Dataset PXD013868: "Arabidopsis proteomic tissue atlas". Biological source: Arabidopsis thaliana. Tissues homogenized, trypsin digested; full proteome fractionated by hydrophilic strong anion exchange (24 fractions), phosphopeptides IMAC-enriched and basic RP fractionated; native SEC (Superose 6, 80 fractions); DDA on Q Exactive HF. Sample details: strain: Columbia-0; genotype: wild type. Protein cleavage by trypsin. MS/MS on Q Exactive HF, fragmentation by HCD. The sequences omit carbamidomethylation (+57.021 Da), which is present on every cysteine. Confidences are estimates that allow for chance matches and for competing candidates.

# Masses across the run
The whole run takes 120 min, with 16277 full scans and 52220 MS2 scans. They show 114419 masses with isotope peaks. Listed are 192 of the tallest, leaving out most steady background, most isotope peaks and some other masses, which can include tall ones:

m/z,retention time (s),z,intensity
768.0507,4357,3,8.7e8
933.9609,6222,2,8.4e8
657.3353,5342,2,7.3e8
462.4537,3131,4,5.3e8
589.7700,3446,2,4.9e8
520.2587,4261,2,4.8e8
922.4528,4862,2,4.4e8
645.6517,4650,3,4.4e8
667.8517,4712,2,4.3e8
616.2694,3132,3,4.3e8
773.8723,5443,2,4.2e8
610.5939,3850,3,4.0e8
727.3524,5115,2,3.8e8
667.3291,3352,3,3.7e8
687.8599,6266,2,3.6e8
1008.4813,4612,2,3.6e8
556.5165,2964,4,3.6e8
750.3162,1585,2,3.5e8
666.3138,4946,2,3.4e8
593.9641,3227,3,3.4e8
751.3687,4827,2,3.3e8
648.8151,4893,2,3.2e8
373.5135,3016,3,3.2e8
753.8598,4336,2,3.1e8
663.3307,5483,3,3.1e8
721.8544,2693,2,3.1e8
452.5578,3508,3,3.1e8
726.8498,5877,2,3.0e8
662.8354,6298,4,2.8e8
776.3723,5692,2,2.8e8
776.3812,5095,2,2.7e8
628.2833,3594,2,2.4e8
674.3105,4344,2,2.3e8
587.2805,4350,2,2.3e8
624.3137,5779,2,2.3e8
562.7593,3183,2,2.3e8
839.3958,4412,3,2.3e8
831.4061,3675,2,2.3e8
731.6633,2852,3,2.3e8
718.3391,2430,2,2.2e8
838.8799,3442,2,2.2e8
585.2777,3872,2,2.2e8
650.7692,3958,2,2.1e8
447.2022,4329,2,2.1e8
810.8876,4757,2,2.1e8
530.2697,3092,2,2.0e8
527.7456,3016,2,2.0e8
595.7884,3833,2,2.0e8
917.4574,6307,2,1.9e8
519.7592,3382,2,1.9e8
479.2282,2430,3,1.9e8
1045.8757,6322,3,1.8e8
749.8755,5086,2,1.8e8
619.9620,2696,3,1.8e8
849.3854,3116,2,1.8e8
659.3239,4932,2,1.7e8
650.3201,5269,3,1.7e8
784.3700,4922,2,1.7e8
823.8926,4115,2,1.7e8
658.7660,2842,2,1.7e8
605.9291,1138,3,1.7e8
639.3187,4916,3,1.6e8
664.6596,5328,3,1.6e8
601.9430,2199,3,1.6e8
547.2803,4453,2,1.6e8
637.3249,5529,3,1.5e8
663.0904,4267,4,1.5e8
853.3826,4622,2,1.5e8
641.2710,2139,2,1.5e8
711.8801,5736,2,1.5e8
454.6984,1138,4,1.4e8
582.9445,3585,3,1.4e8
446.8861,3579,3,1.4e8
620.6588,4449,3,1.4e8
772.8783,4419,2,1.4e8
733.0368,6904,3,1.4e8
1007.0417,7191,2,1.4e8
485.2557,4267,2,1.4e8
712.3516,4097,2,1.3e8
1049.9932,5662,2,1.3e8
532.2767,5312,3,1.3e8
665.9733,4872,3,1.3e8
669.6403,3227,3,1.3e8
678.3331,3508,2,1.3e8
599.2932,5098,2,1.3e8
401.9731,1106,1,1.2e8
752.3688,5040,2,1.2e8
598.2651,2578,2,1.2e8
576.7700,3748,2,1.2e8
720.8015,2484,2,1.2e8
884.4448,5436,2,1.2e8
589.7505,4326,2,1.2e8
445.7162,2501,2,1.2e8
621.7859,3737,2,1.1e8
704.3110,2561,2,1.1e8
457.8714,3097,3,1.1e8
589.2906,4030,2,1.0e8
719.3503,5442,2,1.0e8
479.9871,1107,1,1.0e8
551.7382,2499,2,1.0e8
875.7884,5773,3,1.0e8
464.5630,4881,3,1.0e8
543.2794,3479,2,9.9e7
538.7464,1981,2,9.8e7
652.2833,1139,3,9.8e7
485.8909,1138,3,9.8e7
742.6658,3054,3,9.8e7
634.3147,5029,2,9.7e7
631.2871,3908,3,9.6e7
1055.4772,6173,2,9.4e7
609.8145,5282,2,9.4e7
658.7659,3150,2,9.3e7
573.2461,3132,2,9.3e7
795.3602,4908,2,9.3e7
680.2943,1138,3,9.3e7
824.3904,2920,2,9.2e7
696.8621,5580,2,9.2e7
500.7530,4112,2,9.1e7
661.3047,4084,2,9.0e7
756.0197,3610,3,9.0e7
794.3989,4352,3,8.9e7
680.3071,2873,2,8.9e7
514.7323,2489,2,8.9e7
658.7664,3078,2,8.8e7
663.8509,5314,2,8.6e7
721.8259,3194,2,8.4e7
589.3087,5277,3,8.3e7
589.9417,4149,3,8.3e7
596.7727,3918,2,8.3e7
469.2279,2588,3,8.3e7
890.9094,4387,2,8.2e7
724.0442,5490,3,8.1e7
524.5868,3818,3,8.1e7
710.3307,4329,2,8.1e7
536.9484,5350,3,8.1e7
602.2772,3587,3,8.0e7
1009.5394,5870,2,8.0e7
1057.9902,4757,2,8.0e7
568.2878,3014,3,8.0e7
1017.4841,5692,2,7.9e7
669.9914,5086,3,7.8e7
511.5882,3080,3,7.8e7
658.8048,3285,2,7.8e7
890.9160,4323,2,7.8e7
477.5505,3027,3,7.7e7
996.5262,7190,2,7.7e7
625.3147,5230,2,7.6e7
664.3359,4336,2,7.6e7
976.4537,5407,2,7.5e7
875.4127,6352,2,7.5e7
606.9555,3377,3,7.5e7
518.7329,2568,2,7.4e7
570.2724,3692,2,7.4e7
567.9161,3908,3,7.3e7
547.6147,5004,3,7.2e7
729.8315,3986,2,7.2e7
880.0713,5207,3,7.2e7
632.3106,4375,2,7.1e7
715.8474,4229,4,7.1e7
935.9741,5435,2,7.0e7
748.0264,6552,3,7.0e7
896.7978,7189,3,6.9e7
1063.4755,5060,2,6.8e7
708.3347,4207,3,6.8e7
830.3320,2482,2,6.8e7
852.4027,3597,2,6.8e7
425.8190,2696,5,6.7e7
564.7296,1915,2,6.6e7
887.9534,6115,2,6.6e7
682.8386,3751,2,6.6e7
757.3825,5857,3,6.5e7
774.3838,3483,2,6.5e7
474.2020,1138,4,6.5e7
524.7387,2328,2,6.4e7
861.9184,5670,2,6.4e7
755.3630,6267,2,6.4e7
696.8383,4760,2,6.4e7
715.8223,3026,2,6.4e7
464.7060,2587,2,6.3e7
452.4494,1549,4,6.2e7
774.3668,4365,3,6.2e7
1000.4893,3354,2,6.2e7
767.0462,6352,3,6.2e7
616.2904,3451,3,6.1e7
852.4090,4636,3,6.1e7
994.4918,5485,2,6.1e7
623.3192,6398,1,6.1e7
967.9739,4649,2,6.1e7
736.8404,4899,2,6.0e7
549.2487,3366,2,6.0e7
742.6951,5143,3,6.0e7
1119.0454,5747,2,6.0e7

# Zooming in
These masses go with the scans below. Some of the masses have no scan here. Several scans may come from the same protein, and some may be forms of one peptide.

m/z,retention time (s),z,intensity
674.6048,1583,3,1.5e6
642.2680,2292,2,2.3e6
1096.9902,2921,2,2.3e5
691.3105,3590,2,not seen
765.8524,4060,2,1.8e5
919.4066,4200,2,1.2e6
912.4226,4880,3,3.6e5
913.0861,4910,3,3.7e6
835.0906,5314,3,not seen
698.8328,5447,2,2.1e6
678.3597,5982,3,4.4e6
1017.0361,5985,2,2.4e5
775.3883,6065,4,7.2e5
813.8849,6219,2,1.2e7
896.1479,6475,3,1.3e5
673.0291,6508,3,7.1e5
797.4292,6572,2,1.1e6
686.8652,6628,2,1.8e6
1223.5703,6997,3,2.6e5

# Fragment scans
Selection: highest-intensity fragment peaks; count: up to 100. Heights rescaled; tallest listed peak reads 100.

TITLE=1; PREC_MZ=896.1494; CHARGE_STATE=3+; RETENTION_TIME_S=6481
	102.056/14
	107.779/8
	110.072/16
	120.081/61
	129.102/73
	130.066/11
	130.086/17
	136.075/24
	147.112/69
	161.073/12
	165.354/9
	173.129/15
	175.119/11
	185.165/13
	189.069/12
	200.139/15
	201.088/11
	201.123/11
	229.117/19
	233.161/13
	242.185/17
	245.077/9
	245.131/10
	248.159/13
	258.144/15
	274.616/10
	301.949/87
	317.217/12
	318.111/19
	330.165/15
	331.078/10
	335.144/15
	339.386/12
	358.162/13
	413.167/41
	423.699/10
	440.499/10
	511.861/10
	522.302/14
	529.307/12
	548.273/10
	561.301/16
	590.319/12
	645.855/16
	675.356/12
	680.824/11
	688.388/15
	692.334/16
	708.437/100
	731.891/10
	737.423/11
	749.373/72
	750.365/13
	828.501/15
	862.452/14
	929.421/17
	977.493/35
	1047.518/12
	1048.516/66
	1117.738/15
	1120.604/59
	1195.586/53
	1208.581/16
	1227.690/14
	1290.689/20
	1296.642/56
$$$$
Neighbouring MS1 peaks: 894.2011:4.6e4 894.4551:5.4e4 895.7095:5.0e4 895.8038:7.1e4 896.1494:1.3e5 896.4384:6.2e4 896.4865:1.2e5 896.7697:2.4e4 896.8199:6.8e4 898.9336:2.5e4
Identified fragments: b6 708.437, y1-H2O 129.102, y7 749.373, y1 147.112, y10 1048.516, F immonium 120.081, b10 1120.604, y12 1296.642, y11 1195.586, internal-PAN(+0.98)E 413.167, y9 977.493, b12 1290.689, internal-EV 229.117, y1-NH3 130.086, b12++ 645.855, y6 692.334, internal-GVT 258.144, internal-VT-CO 173.129, y8 862.452, E immonium 102.056, internal-N(+0.98)EI 358.162, y2 248.159, b3-H2O++ 175.119, internal-VT 201.123, internal-N(+0.98)E 245.077
Proposed peptide: IRPEVIPAN(+0.98)EIGVTFADIGSLDETK picked at isotope +1
How sure: good

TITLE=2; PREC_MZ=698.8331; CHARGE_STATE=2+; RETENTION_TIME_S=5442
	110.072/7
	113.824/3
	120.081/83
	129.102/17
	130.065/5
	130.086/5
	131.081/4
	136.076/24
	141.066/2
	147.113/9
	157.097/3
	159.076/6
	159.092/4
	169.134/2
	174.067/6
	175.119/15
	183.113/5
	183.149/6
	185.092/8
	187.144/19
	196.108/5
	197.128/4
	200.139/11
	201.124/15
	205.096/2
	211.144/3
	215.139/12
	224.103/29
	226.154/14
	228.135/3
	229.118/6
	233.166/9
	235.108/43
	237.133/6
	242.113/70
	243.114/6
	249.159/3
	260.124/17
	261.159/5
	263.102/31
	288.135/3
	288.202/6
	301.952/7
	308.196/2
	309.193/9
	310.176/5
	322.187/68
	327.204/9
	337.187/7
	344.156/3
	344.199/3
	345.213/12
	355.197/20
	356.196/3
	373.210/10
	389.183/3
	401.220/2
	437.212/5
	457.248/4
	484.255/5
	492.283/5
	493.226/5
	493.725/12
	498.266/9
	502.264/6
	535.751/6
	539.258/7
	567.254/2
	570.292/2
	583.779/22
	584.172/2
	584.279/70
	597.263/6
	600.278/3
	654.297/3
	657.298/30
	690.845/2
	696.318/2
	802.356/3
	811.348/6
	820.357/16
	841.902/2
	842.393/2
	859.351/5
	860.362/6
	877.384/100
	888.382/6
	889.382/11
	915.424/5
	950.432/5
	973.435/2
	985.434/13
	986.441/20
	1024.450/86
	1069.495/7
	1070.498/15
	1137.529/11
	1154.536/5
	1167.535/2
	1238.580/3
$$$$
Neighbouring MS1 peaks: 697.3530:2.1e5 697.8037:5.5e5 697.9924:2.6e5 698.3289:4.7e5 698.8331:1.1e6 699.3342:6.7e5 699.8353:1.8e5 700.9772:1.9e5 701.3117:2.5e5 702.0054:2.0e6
Identified fragments: y7 877.384, y8 1024.450, F immonium 120.081, b3-H2O 242.113, y2 322.187, internal-DF-CO 235.108, internal-DF 263.102, y5 657.298, Y immonium 136.076, b4-H2O 355.197, internal-TL-CO 187.144, b3 260.124, y6 820.357, y1 175.119, a4 345.213, internal-TL 215.139, y9 1137.529, b4 373.210, internal-LF-CO 233.166, b2 159.076, b5-H2O 502.264, y7-NH3 860.362, y3 437.212, internal-LF 261.159, a2 131.081, internal-TL-H2O 197.128, y6-H2O 802.356, y4 600.278, y10 1238.580, b2-H2O 141.066, internal-FG 205.096
Proposed peptide: GTTLFGYGYDFR
How sure: firm

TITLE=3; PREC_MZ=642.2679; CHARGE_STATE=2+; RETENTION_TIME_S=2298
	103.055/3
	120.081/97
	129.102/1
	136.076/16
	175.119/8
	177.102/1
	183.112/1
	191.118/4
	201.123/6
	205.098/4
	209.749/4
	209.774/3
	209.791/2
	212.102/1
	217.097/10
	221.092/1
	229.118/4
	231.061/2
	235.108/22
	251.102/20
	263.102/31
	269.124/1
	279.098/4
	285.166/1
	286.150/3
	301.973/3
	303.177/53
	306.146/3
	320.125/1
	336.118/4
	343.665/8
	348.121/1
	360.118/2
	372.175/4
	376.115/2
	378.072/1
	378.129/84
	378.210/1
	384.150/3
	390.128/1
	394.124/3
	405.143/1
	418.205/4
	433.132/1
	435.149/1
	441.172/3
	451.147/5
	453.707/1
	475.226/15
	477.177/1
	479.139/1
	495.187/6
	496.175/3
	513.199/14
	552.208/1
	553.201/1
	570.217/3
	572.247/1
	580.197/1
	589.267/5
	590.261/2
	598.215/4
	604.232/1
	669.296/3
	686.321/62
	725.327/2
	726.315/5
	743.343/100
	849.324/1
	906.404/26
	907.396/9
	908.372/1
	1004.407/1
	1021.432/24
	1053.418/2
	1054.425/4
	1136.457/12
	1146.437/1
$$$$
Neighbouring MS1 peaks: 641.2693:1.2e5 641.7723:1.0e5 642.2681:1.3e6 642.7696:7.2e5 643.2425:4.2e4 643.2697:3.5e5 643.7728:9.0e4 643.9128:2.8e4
Identified fragments: y7 743.343, F immonium 120.081, b3 378.129, y6 686.321, y2 303.177, b2 263.102, y8 906.404, y9 1021.432, a2 235.108, internal-DY-CO 251.102, Y immonium 136.076, y4 475.226, y10 1136.457, y1 175.119, y6++ 343.665, internal-DDYG 451.147, y7-NH3 726.315, y5 589.267, internal-DY 279.098, y7++ 372.175, y3 418.205, internal-DYG 336.118, b5 598.215, internal-DDY 394.124, a5 570.217, y6-NH3 669.296, y2-NH3 286.150, internal-PNGD 384.150, b3-H2O 360.118, internal-DD 231.061, y7-H2O 725.327, y9-NH3 1004.407, internal-YG 221.092, y8++ 453.707, y2-H2O 285.166, y5-NH3 572.247, internal-GPN 269.124, internal-PN 212.102
Proposed peptide: FDDYGPNGDQR
How sure: firm

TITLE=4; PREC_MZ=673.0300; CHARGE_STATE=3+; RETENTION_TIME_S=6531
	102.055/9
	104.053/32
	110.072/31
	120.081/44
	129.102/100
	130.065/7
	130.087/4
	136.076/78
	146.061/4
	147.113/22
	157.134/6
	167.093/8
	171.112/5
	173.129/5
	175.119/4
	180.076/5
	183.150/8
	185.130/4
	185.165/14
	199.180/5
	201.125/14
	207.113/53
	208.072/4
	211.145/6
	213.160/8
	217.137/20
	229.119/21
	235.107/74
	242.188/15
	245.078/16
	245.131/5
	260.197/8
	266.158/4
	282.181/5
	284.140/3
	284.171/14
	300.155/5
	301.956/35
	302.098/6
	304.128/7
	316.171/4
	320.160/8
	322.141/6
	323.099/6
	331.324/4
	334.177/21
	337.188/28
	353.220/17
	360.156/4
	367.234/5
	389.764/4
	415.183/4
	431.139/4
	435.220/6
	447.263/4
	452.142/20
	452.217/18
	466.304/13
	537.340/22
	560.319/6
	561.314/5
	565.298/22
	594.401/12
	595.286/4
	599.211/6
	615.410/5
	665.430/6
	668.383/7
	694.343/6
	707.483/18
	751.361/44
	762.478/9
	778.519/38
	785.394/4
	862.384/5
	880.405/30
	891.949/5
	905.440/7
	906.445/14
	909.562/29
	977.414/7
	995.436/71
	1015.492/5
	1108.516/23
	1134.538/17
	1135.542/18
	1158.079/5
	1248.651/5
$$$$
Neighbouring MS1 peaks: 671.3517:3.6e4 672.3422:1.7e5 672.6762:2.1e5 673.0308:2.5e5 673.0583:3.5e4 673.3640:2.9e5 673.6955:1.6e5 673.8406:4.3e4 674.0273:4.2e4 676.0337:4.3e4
Identified fragments: y1-H2O 129.102, y8 995.436, y6 751.361, b8 778.519, M immonium 104.053, y7 880.405, b9 909.562, y2 337.188, y9 1108.516, y4 565.298, y1 147.113, internal-PLAALA 537.340, y3 452.217, b7 707.483, internal-PLAA 353.220, b2 242.188, internal-PLAAL 466.304, b6 594.401, E immonium 102.055, y2-NH3 320.160, y8-H2O 977.414, y5 694.343, internal-DEG 302.098, internal-PLA 282.181, internal-GEL 300.155, y7-H2O 862.384, internal-IDEG 415.183, internal-LAM 316.171, b8++ 389.764, y1-NH3 130.087, internal-DEGE 431.139
Proposed peptide: IKPLAALAMIDEGELDW(+3.99)K
How sure: good

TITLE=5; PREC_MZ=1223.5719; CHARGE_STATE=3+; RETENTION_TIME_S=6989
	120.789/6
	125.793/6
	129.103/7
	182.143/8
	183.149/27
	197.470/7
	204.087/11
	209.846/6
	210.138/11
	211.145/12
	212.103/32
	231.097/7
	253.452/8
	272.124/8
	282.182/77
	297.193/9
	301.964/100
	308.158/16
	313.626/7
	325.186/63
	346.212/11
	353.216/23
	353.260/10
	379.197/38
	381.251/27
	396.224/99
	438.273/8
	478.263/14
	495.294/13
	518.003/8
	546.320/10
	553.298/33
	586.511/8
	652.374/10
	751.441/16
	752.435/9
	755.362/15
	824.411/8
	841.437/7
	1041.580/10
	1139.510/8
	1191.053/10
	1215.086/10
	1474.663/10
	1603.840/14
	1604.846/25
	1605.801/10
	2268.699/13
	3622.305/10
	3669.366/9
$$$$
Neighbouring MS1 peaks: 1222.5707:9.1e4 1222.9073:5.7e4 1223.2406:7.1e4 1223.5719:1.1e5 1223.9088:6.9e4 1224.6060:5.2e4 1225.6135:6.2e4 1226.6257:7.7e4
Identified fragments: none
Proposed peptide: not identified

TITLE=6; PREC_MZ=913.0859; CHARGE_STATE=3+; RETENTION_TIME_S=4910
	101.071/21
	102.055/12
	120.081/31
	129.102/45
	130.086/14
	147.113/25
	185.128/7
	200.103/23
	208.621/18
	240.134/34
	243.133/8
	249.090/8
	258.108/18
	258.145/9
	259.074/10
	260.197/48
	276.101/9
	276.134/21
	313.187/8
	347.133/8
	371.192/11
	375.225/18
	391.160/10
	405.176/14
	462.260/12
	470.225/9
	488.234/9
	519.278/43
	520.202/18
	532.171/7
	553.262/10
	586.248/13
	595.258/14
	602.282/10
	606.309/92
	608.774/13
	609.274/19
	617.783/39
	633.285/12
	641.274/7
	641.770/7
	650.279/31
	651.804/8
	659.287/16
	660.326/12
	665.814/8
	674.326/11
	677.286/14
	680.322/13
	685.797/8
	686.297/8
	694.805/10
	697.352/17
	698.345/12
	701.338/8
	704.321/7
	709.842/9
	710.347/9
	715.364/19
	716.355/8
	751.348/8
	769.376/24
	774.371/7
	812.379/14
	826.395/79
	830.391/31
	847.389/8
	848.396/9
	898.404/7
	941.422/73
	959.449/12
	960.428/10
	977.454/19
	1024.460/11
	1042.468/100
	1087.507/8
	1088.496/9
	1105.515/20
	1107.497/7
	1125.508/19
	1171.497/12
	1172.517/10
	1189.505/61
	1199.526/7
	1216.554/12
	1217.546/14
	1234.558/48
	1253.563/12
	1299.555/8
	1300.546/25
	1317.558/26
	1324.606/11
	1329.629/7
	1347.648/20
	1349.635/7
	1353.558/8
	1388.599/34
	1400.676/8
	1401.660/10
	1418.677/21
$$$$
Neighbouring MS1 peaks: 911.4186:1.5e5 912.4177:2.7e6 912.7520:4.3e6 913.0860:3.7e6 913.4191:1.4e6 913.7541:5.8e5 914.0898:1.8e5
Identified fragments: y10 1042.468, y6 606.309, y8 826.395, y9 941.422, y11 1189.505, y2 260.197, b10 1234.558, y1-H2O 129.102, y5 519.278, b10++ 617.783, b2-H2O 240.134, y13 1388.599, F immonium 120.081, b7 830.391, y12-H2O++ 650.279, y12 1317.558, y1 147.113, y12-NH3 1300.546, y7 769.376, internal-AQ 200.103, b12 1418.677, internal-FQ 276.134, Q immonium 101.071, b9 1105.515, b11 1347.648, b8 977.454, b10-NH3++ 609.274, y11-CH4SO 1125.508, b6 715.364, y3 375.225, internal-QE 258.108, internal-DFQE 520.202, b6-H2O 697.352, y12++ 659.287, b10-NH3 1217.546, b7-H2O 812.379, y1-NH3 130.086, internal-FQE 405.176, y11++ 595.258, y11-H2O++ 586.248, b10-H2O++ 608.774, y4 462.260, b10-H2O 1216.554, y11-H2O 1171.497, b6-NH3 698.345, y12-CH4SO 1253.563, a1 102.055, b8-H2O 959.449, b11++ 674.326, y10-H2O 1024.460, internal-QEL 371.192, y13-CH4SO 1324.606, internal-DFQ 391.160, b9++ 553.262, b12-NH3 1401.660, b8-NH3 960.428, b5 602.282, y13++ 694.805, b12++ 13C 710.347, b4 488.234, internal-QM(+15.99) 276.101, b4-H2O 470.225, b12++ 709.842, b2 258.145, b9-NH3 1088.496, b12-NH3++ 701.338, b9-H2O 1087.507, b12-H2O 1400.676, y13-NH3++ 686.297, y13-H2O++ 685.797, b11-NH3++ 665.814, y14++ 751.348, internal-EL 243.133, y12-H2O 1299.555, internal-M(+15.99)T 249.090, internal-LAQ 313.187, b14++ 847.389, internal-LA 185.128, b11-H2O 1329.629
Proposed peptide: EKTENLDFQELAQM(+15.99)TDGYSGSDLK picked at isotope +2
How sure: firm

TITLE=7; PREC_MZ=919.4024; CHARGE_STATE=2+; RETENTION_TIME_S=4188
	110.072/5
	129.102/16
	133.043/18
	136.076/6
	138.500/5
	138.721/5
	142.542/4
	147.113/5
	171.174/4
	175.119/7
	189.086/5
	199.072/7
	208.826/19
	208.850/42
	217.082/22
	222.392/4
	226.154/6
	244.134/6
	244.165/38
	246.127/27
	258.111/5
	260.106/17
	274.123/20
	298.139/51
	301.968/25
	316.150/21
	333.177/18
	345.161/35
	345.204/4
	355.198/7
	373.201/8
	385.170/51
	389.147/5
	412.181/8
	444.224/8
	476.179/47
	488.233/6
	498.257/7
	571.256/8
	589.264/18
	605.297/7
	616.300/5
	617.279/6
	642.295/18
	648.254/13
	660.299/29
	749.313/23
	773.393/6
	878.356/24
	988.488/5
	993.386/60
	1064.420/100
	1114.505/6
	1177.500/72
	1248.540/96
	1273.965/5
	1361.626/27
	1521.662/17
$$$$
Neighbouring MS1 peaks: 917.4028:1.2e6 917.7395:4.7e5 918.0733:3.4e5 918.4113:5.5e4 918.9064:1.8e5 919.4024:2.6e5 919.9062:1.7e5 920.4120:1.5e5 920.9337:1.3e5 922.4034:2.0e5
Identified fragments: y9 1064.420, y11 1248.540, y10 1177.500, y8 993.386, b3-H2O 298.139, b4 476.179, y2 244.165, internal-CIA 345.161, b6 660.299, internal-CI-CO 246.127, y12 1361.626, y7 878.356, y6 749.313, b2 217.082, b3 316.150, internal-CI 274.123, b5 589.264, C(cam) immonium 133.043, b6-H2O 642.295, internal-VC 260.106, y13 1521.662, y1-H2O 129.102, internal-VCIA 444.224, b5-H2O 571.256, b2-H2O 199.072, y3-H2O 355.198, b7 773.393, y4 488.233, y2-H2O 226.154, a2 189.086, y1 147.113
Proposed peptide: DTVCIALADETCDEPK picked at isotope +1
How sure: firm

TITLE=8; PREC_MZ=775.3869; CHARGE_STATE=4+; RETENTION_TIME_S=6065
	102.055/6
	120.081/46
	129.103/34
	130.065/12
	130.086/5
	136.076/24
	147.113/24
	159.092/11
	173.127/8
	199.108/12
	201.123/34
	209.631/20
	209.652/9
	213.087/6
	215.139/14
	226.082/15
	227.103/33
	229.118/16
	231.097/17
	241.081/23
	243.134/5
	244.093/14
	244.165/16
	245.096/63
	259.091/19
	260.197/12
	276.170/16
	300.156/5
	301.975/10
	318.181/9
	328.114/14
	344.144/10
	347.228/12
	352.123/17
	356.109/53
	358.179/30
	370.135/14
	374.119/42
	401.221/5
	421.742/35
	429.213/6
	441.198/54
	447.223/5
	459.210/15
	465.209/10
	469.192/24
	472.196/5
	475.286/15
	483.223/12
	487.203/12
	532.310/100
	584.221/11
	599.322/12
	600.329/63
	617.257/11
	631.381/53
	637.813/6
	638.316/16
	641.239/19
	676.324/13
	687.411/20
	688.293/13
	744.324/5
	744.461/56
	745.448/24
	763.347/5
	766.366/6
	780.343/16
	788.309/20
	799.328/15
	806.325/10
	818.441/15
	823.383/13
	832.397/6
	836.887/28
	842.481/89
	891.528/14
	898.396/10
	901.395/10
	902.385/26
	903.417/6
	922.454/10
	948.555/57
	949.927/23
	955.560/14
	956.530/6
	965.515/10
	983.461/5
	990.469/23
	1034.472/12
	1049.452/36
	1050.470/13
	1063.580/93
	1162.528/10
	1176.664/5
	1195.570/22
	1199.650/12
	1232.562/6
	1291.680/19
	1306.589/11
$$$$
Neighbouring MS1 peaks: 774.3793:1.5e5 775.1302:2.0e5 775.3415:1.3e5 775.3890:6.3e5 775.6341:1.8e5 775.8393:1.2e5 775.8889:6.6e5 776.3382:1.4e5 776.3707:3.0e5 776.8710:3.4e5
Identified fragments: y7 842.481, y10++ 600.329, internal-PDDL 441.198, F immonium 120.081, y7++ 421.742, y1-H2O 129.103, internal-PM(+15.99)L 358.179, b14++ 836.887, y1 147.113, Y immonium 136.076, b16++ 949.927, b13++ 780.343, y2 244.165, b2 276.170, internal-PDD 328.114, y8 955.560, y10 1199.650, internal-PPLQY 599.322, internal-DDL 344.144, b10 1232.562, E immonium 102.055, y1-NH3 130.086
Proposed peptide: FKSPDEHPFFPDDLPEPM(+15.99)LPPLQYPK picked at isotope +1
How sure: good

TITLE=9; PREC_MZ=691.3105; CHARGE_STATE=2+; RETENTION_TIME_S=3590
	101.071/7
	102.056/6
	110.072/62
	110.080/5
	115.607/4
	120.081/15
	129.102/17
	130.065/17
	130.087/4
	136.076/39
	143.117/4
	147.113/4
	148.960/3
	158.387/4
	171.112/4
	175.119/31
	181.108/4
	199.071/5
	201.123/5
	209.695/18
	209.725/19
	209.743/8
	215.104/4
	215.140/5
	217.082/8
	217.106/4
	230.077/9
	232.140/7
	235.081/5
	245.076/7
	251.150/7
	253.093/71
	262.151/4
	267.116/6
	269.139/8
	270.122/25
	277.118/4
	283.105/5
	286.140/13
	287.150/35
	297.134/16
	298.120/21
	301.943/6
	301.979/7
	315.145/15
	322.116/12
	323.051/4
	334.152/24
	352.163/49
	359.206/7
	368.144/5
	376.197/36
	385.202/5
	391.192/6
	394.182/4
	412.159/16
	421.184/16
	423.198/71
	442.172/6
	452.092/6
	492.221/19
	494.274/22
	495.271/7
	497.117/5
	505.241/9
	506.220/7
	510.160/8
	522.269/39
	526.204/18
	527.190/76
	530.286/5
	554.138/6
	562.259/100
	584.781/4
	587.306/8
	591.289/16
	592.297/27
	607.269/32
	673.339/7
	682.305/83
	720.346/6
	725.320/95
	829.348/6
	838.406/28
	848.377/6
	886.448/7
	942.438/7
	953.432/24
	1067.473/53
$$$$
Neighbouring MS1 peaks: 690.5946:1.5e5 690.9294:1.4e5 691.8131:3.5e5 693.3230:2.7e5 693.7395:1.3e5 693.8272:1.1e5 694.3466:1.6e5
Identified fragments: y6 562.259, y7 725.320, p-H2O++ 682.305, b4-NH3 527.190, y10 1067.473, Y immonium 136.076, y4 376.197, a2 287.150, y1 175.119, y8 838.406, y9 953.432, b2-NH3 298.120, b4-H2O 526.204, b3-NH3 412.159, b2-H2O 297.134, b2 315.145, y5 505.241, internal-ND 230.077, a1 101.071, E immonium 102.056, y2 262.151
Proposed peptide: QWNDLYGEGGSR
How sure: firm

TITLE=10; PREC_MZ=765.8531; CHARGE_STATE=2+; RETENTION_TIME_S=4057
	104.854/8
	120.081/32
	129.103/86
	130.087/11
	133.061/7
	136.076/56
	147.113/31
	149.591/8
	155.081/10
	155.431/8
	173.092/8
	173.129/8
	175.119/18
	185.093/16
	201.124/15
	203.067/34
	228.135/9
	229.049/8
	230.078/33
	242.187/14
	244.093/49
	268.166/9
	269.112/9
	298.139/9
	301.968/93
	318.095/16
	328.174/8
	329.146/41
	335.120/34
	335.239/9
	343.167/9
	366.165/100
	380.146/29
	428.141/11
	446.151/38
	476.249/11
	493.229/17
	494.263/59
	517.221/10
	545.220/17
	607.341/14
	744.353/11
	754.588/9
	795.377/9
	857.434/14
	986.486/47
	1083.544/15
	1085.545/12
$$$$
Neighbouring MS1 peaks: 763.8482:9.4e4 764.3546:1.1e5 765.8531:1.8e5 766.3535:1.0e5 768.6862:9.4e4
Identified fragments: y3 366.165, y4 494.263, Y immonium 136.076, y8 986.486, b4 446.151, b2 203.067, internal-ESY 380.146, internal-ESYI 493.229, b5 545.220, b3 318.095, y7 857.434, y5 607.341, y9 1085.545, y4-H2O 476.249, b4-H2O 428.141, a5 517.221, y2 269.112
Proposed peptide: SDDQVESYIKPSY
How sure: firm

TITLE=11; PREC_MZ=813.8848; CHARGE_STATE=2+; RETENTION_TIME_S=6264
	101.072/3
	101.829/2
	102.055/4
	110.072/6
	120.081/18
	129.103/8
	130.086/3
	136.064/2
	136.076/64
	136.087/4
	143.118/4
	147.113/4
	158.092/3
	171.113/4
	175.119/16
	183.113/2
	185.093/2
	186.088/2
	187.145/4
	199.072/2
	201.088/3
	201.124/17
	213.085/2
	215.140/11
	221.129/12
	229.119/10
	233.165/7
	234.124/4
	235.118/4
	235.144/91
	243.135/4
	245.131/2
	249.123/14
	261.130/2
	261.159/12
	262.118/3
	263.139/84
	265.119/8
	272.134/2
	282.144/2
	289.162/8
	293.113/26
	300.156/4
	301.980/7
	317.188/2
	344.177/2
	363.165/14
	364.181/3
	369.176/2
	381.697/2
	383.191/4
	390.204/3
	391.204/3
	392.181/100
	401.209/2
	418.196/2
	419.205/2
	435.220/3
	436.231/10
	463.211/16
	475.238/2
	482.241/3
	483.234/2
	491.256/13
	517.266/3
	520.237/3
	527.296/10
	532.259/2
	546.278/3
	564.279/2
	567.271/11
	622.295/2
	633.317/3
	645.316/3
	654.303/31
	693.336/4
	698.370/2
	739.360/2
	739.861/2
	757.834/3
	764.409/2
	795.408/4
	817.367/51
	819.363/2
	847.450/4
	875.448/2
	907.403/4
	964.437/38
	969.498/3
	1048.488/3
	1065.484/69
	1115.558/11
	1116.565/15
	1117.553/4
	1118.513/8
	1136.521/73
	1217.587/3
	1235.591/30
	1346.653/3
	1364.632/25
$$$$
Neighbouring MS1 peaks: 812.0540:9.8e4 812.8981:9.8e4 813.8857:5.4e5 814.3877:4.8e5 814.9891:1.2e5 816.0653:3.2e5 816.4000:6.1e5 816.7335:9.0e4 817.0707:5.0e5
Identified fragments: b3 392.181, a2 235.144, b2 263.139, y9 1136.521, y8 1065.484, Y immonium 136.076, y6 817.367, y7 964.437, y5 654.303, y10 1235.591, internal-YE 293.113, y11 1364.632, F immonium 120.081, internal-EV-CO 201.124, y1 175.119, internal-TF 249.123, b4 491.256, internal-TF-CO 221.129, y4 567.271, y3 436.231, internal-EV 229.119, y9-H2O 1118.513, internal-YE-CO 265.119, y2 289.162, internal-EVA 300.156, internal-FN-CO 234.124, internal-VA 171.113, internal-VA-CO 143.118, E immonium 102.055, y1-NH3 158.092, y10-H2O 1217.587, internal-FN 262.118, b2-H2O 245.131, y3-NH3 419.205, internal-EVA-H2O 282.144, y2-NH3 272.134
Proposed peptide: VYEVATFYSMFNR
How sure: firm

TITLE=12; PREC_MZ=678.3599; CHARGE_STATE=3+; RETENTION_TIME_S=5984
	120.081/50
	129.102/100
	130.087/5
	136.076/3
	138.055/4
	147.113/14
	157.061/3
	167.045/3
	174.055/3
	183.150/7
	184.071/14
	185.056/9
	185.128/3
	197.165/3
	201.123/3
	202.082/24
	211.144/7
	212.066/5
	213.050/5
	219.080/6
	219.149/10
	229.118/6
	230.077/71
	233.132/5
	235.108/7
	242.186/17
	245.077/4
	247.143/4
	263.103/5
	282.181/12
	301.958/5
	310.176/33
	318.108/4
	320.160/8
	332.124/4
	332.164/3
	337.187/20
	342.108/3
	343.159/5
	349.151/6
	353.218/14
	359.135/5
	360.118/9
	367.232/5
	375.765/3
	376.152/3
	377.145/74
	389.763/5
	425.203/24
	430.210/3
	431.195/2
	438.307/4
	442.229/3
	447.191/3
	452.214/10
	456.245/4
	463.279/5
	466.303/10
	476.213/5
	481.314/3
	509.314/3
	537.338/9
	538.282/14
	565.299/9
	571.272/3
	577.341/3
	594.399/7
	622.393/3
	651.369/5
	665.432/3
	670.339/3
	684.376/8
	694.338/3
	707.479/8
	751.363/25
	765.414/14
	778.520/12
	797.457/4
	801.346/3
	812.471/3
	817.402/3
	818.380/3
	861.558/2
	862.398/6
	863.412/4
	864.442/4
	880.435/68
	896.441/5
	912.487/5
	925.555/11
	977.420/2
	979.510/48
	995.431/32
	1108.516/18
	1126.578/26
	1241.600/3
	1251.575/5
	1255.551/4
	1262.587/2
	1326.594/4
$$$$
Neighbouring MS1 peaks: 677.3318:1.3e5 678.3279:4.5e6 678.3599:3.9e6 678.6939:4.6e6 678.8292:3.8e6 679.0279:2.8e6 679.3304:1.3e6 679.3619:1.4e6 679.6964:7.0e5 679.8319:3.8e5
Against scan 4, the neutral mass is about 15.99 Da heavier. Recurring here: that scan's y1, y2, y3, y4, y5, y6, y8 and y9. Moved by the same mass: scan 4's b9 to 925.555.
Identified fragments: y1-H2O 129.102, y8 995.431, y6 751.363, y2 337.187, y9 1108.516, b2 242.186, y1 147.113, internal-PLAA 353.218, b8 778.520, internal-PLA 282.181, b9 925.555, internal-PLAAL 466.303, y3 452.214, internal-PLAALA 537.338, y4 565.299, y2-NH3 320.160, b7 707.479, b6 594.399, y7-H2O 862.398, y1-NH3 130.087, b8++ 389.763, b9++ 463.279, y16++ 896.441, y16-CH4SO++ 864.442, y11 1326.594, y10 1255.551, y5 694.338, internal-M(+15.99)ID 376.152, internal-LAM(+15.99) 332.164, internal-AM(+15.99)ID 447.191, b11++ 577.341, y8-H2O 977.420, y11-CH4SO 1262.587, b9-CH4SO 861.558
Proposed peptide: IKPLAALAM(+15.99)IDEGELDW(+3.99)K
How sure: good

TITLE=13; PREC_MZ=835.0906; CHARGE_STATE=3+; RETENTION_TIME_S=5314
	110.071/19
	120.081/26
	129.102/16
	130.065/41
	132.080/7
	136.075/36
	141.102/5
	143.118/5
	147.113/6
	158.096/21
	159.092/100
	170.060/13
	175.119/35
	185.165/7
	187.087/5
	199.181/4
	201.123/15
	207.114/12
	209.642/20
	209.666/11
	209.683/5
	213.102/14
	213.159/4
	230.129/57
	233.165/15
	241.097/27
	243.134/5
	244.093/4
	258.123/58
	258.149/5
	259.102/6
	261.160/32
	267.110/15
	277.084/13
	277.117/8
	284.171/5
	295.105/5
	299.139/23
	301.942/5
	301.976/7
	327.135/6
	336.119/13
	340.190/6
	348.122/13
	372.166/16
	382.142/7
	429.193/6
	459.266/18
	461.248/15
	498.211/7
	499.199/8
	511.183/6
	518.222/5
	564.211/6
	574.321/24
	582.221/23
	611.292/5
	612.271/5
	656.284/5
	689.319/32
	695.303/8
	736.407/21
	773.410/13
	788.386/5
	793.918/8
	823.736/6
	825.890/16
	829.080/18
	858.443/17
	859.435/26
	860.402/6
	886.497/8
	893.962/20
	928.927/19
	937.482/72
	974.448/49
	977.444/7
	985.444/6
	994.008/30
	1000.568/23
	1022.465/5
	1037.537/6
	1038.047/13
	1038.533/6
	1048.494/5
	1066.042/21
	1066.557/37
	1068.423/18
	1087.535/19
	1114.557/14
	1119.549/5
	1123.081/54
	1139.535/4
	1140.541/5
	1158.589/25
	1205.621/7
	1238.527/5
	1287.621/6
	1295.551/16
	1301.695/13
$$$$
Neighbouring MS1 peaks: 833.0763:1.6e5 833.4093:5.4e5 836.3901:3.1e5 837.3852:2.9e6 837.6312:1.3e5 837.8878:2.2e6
Identified fragments: W immonium 159.092, y17++ 937.482, b2 258.123, a2 230.129, y21++ 1123.081, y1 175.119, y18++ 994.008, y22++ 1158.589, y20++ 1066.042, y13++ 736.407, y16++ 893.962, p-NH3+++ 829.080, y15++ 858.443, b3 372.166, y21-NH3++ 1114.557, y19++ 13C 1038.047, y11 1301.695, y6 773.410, y7 886.497, y14++ 793.918, b5-NH3 499.199, b5-H2O 498.211, b19-NH3++ 985.444, internal-NGS 259.102, b4 429.193, y19++ 1037.537, b6-NH3 612.271, b6-H2O 611.292
Proposed peptide: WANGSISAEDGLTGEKIEQELVR picked at isotope +1
How sure: firm

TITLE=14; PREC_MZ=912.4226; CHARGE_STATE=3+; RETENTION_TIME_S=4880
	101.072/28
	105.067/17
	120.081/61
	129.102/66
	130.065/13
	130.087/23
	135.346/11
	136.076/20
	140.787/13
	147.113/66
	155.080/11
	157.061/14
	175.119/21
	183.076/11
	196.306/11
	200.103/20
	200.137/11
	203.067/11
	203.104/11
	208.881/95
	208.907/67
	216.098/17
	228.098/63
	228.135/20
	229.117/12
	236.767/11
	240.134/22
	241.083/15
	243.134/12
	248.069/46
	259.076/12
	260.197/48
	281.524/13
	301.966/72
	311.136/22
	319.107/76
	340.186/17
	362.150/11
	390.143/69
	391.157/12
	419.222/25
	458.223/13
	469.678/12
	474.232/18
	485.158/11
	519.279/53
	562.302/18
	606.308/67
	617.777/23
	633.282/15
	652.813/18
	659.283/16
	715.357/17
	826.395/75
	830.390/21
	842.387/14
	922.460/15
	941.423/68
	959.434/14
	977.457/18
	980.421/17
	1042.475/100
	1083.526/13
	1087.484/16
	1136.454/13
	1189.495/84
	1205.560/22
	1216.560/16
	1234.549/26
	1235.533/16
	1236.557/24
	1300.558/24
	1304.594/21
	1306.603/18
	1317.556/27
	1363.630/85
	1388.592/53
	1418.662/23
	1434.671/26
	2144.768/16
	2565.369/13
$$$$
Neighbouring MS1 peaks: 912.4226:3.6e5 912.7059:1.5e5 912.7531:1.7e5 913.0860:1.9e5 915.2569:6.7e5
Identified fragments: y10 1042.475, y11 1189.495, y8 826.395, y9 941.423, y6 606.308, y1-H2O 129.102, y1 147.113, F immonium 120.081, y5 519.279, y13 1388.592, y2 260.197, Q immonium 101.072, y12 1317.556, b10 1234.549, y12-NH3 1300.558, y1-NH3 130.087, b10++ 617.777, b12 1418.662, b2-H2O 240.134, b7 830.390, Y immonium 136.076, internal-AQ 200.103, internal-NL 228.135, b8 977.457, b6 715.357, b10-H2O 1216.560, b9-H2O 1087.484, y12++ 659.283, b8-H2O 959.434, internal-TENL 458.223, internal-EL 243.134, internal-LD 229.117, internal-NL-CO 200.137, internal-SD 203.067
Proposed peptide: EKTENLDFQELAQM(+15.99)TDGYSGSDLK
How sure: good

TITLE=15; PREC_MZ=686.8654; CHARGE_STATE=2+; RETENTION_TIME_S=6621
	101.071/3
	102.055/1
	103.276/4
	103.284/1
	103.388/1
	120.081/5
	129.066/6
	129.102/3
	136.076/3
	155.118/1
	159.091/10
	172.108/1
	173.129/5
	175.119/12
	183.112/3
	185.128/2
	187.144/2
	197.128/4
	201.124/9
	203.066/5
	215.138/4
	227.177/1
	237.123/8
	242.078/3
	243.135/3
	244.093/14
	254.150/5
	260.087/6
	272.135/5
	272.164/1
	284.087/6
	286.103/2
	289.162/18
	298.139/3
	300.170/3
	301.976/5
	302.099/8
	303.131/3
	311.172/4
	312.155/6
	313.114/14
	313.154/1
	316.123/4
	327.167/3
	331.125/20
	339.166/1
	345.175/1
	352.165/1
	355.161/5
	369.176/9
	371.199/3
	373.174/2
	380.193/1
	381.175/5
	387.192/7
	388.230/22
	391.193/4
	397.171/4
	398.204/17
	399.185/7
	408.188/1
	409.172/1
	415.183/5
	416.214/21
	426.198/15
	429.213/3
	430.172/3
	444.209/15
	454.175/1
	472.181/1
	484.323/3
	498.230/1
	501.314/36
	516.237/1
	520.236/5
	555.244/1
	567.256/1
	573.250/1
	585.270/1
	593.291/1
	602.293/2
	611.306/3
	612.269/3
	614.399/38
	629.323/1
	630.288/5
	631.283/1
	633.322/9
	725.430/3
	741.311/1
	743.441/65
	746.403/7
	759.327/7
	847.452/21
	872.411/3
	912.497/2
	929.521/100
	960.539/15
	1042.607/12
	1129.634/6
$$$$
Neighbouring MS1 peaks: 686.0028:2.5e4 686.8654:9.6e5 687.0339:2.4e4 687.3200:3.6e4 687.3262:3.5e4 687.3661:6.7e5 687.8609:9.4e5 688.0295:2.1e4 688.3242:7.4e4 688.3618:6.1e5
Identified fragments: y7 929.521, y6 743.441, y5 614.399, y4 501.314, y3 388.230, a5 416.214, b4 331.125, y2 289.162, b5-H2O 426.198, b5 444.209, b3 244.093, b4-H2O 313.114, y8 1042.607, y1 175.119, W immonium 159.091, internal-SL 201.124, b7 759.327, b2 129.066, internal-GDS 260.087, y9 1129.634, b6 630.288, internal-SL-CO 173.129, y2-NH3 272.135, internal-DS 203.066, internal-EI-CO 215.138, internal-EI 243.135, a2 101.071, internal-LW 300.170, a4 303.131, internal-GDS-H2O 242.078, b8 872.411, internal-SL-H2O 183.112, internal-LWE 429.213, y6-H2O 725.430, y7-NH3 912.497, a6 602.293, internal-GDSL 373.174, E immonium 102.055, internal-IL 227.177
Proposed peptide: AGDSLWEILVNR
How sure: firm
Another precursor seems to contribute: EGDILTLLESER, 2+, precursor 687.86. Ions: b3 302.099, y3 391.193, b4 415.183, y4 520.236, y5 633.322, y6 746.403, y7 847.452, y8 960.539

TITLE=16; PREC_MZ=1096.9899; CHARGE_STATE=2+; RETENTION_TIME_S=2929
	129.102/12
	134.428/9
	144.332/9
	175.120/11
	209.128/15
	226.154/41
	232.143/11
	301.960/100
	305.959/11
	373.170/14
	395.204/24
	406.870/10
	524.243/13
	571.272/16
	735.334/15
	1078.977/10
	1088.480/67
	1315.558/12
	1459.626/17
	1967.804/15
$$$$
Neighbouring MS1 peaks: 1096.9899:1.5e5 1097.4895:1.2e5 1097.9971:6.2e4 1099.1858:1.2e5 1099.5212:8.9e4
Identified fragments: p-NH3++ 1088.480, b2 226.154, y3 395.204, y14 1459.626, b5 571.272, b2-NH3 209.128, y6-NH3 735.334, y18 1967.804, y4 524.243, y1 175.120, y2 232.143
Proposed peptide: KPESEYGSGYGGQTEVEYGR
How sure: good

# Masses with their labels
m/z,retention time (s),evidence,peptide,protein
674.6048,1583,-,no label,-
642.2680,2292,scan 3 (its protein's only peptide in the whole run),FDDYGPNGDQR,At1g21000/F9H16_1 (Q93V70) (rests on one peptide)
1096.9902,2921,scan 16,KPESEYGSGYGGQTEVEYGR,At5g39570
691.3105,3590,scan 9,QWNDLYGEGGSR,P-loop containing nucleoside triphosphate hydrolases superfamily protein (A0A1P8B5P0)
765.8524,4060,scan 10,SDDQVESYIKPSY,At5g39570
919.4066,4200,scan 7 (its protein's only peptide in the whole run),DTVCIALADETCDEPK picked at isotope +1,CDC48D (rests on one peptide)
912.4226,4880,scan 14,EKTENLDFQELAQM(+15.99)TDGYSGSDLK,P-loop containing nucleoside triphosphate hydrolases superfamily protein (A0A1P8B5P0)
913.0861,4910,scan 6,EKTENLDFQELAQM(+15.99)TDGYSGSDLK picked at isotope +2,P-loop containing nucleoside triphosphate hydrolases superfamily protein (A0A1P8B5P0)
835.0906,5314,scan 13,WANGSISAEDGLTGEKIEQELVR picked at isotope +1,P-loop containing nucleoside triphosphate hydrolases superfamily protein (A0A1P8B5P0)
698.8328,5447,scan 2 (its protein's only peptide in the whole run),GTTLFGYGYDFR,hypothetical protein (A0A7G2EFG3) (rests on one peptide)
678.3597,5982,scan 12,IKPLAALAM(+15.99)IDEGELDW(+3.99)K,PPA6
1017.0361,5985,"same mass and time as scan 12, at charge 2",IKPLAALAM(+15.99)IDEGELDW(+3.99)K,PPA6
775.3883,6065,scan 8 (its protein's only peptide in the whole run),FKSPDEHPFFPDDLPEPM(+15.99)LPPLQYPK picked at isotope +1,CM1 (rests on one peptide)
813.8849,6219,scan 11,VYEVATFYSMFNR,Cullin-1 (A0A7G2EVP4)
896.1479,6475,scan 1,IRPEVIPAN(+0.98)EIGVTFADIGSLDETK picked at isotope +1,P-loop containing nucleoside triphosphate hydrolases superfamily protein (A0A1P8B5P0)
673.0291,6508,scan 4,IKPLAALAMIDEGELDW(+3.99)K,PPA6
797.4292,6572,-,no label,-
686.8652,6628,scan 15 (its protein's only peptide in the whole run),AGDSLWEILVNR,MWD22.9 (rests on one peptide)
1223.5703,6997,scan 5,no label,-

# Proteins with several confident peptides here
- Scans 1, 6, 9, 13 and 14: 4 peptides of P-loop containing nucleoside triphosphate hydrolases superfamily protein (At4g28000, A0A1P8B5P0). These scans cover residues 30-52, 505-529, 705-728 and 812-823 of its 832 residues.
- Scans 10 and 16: 2 peptides of Uncharacterized protein At5g39570 (At5g39570, Q9FKA5). These scans cover residues 119-138 and 276-288 of its 381 residues.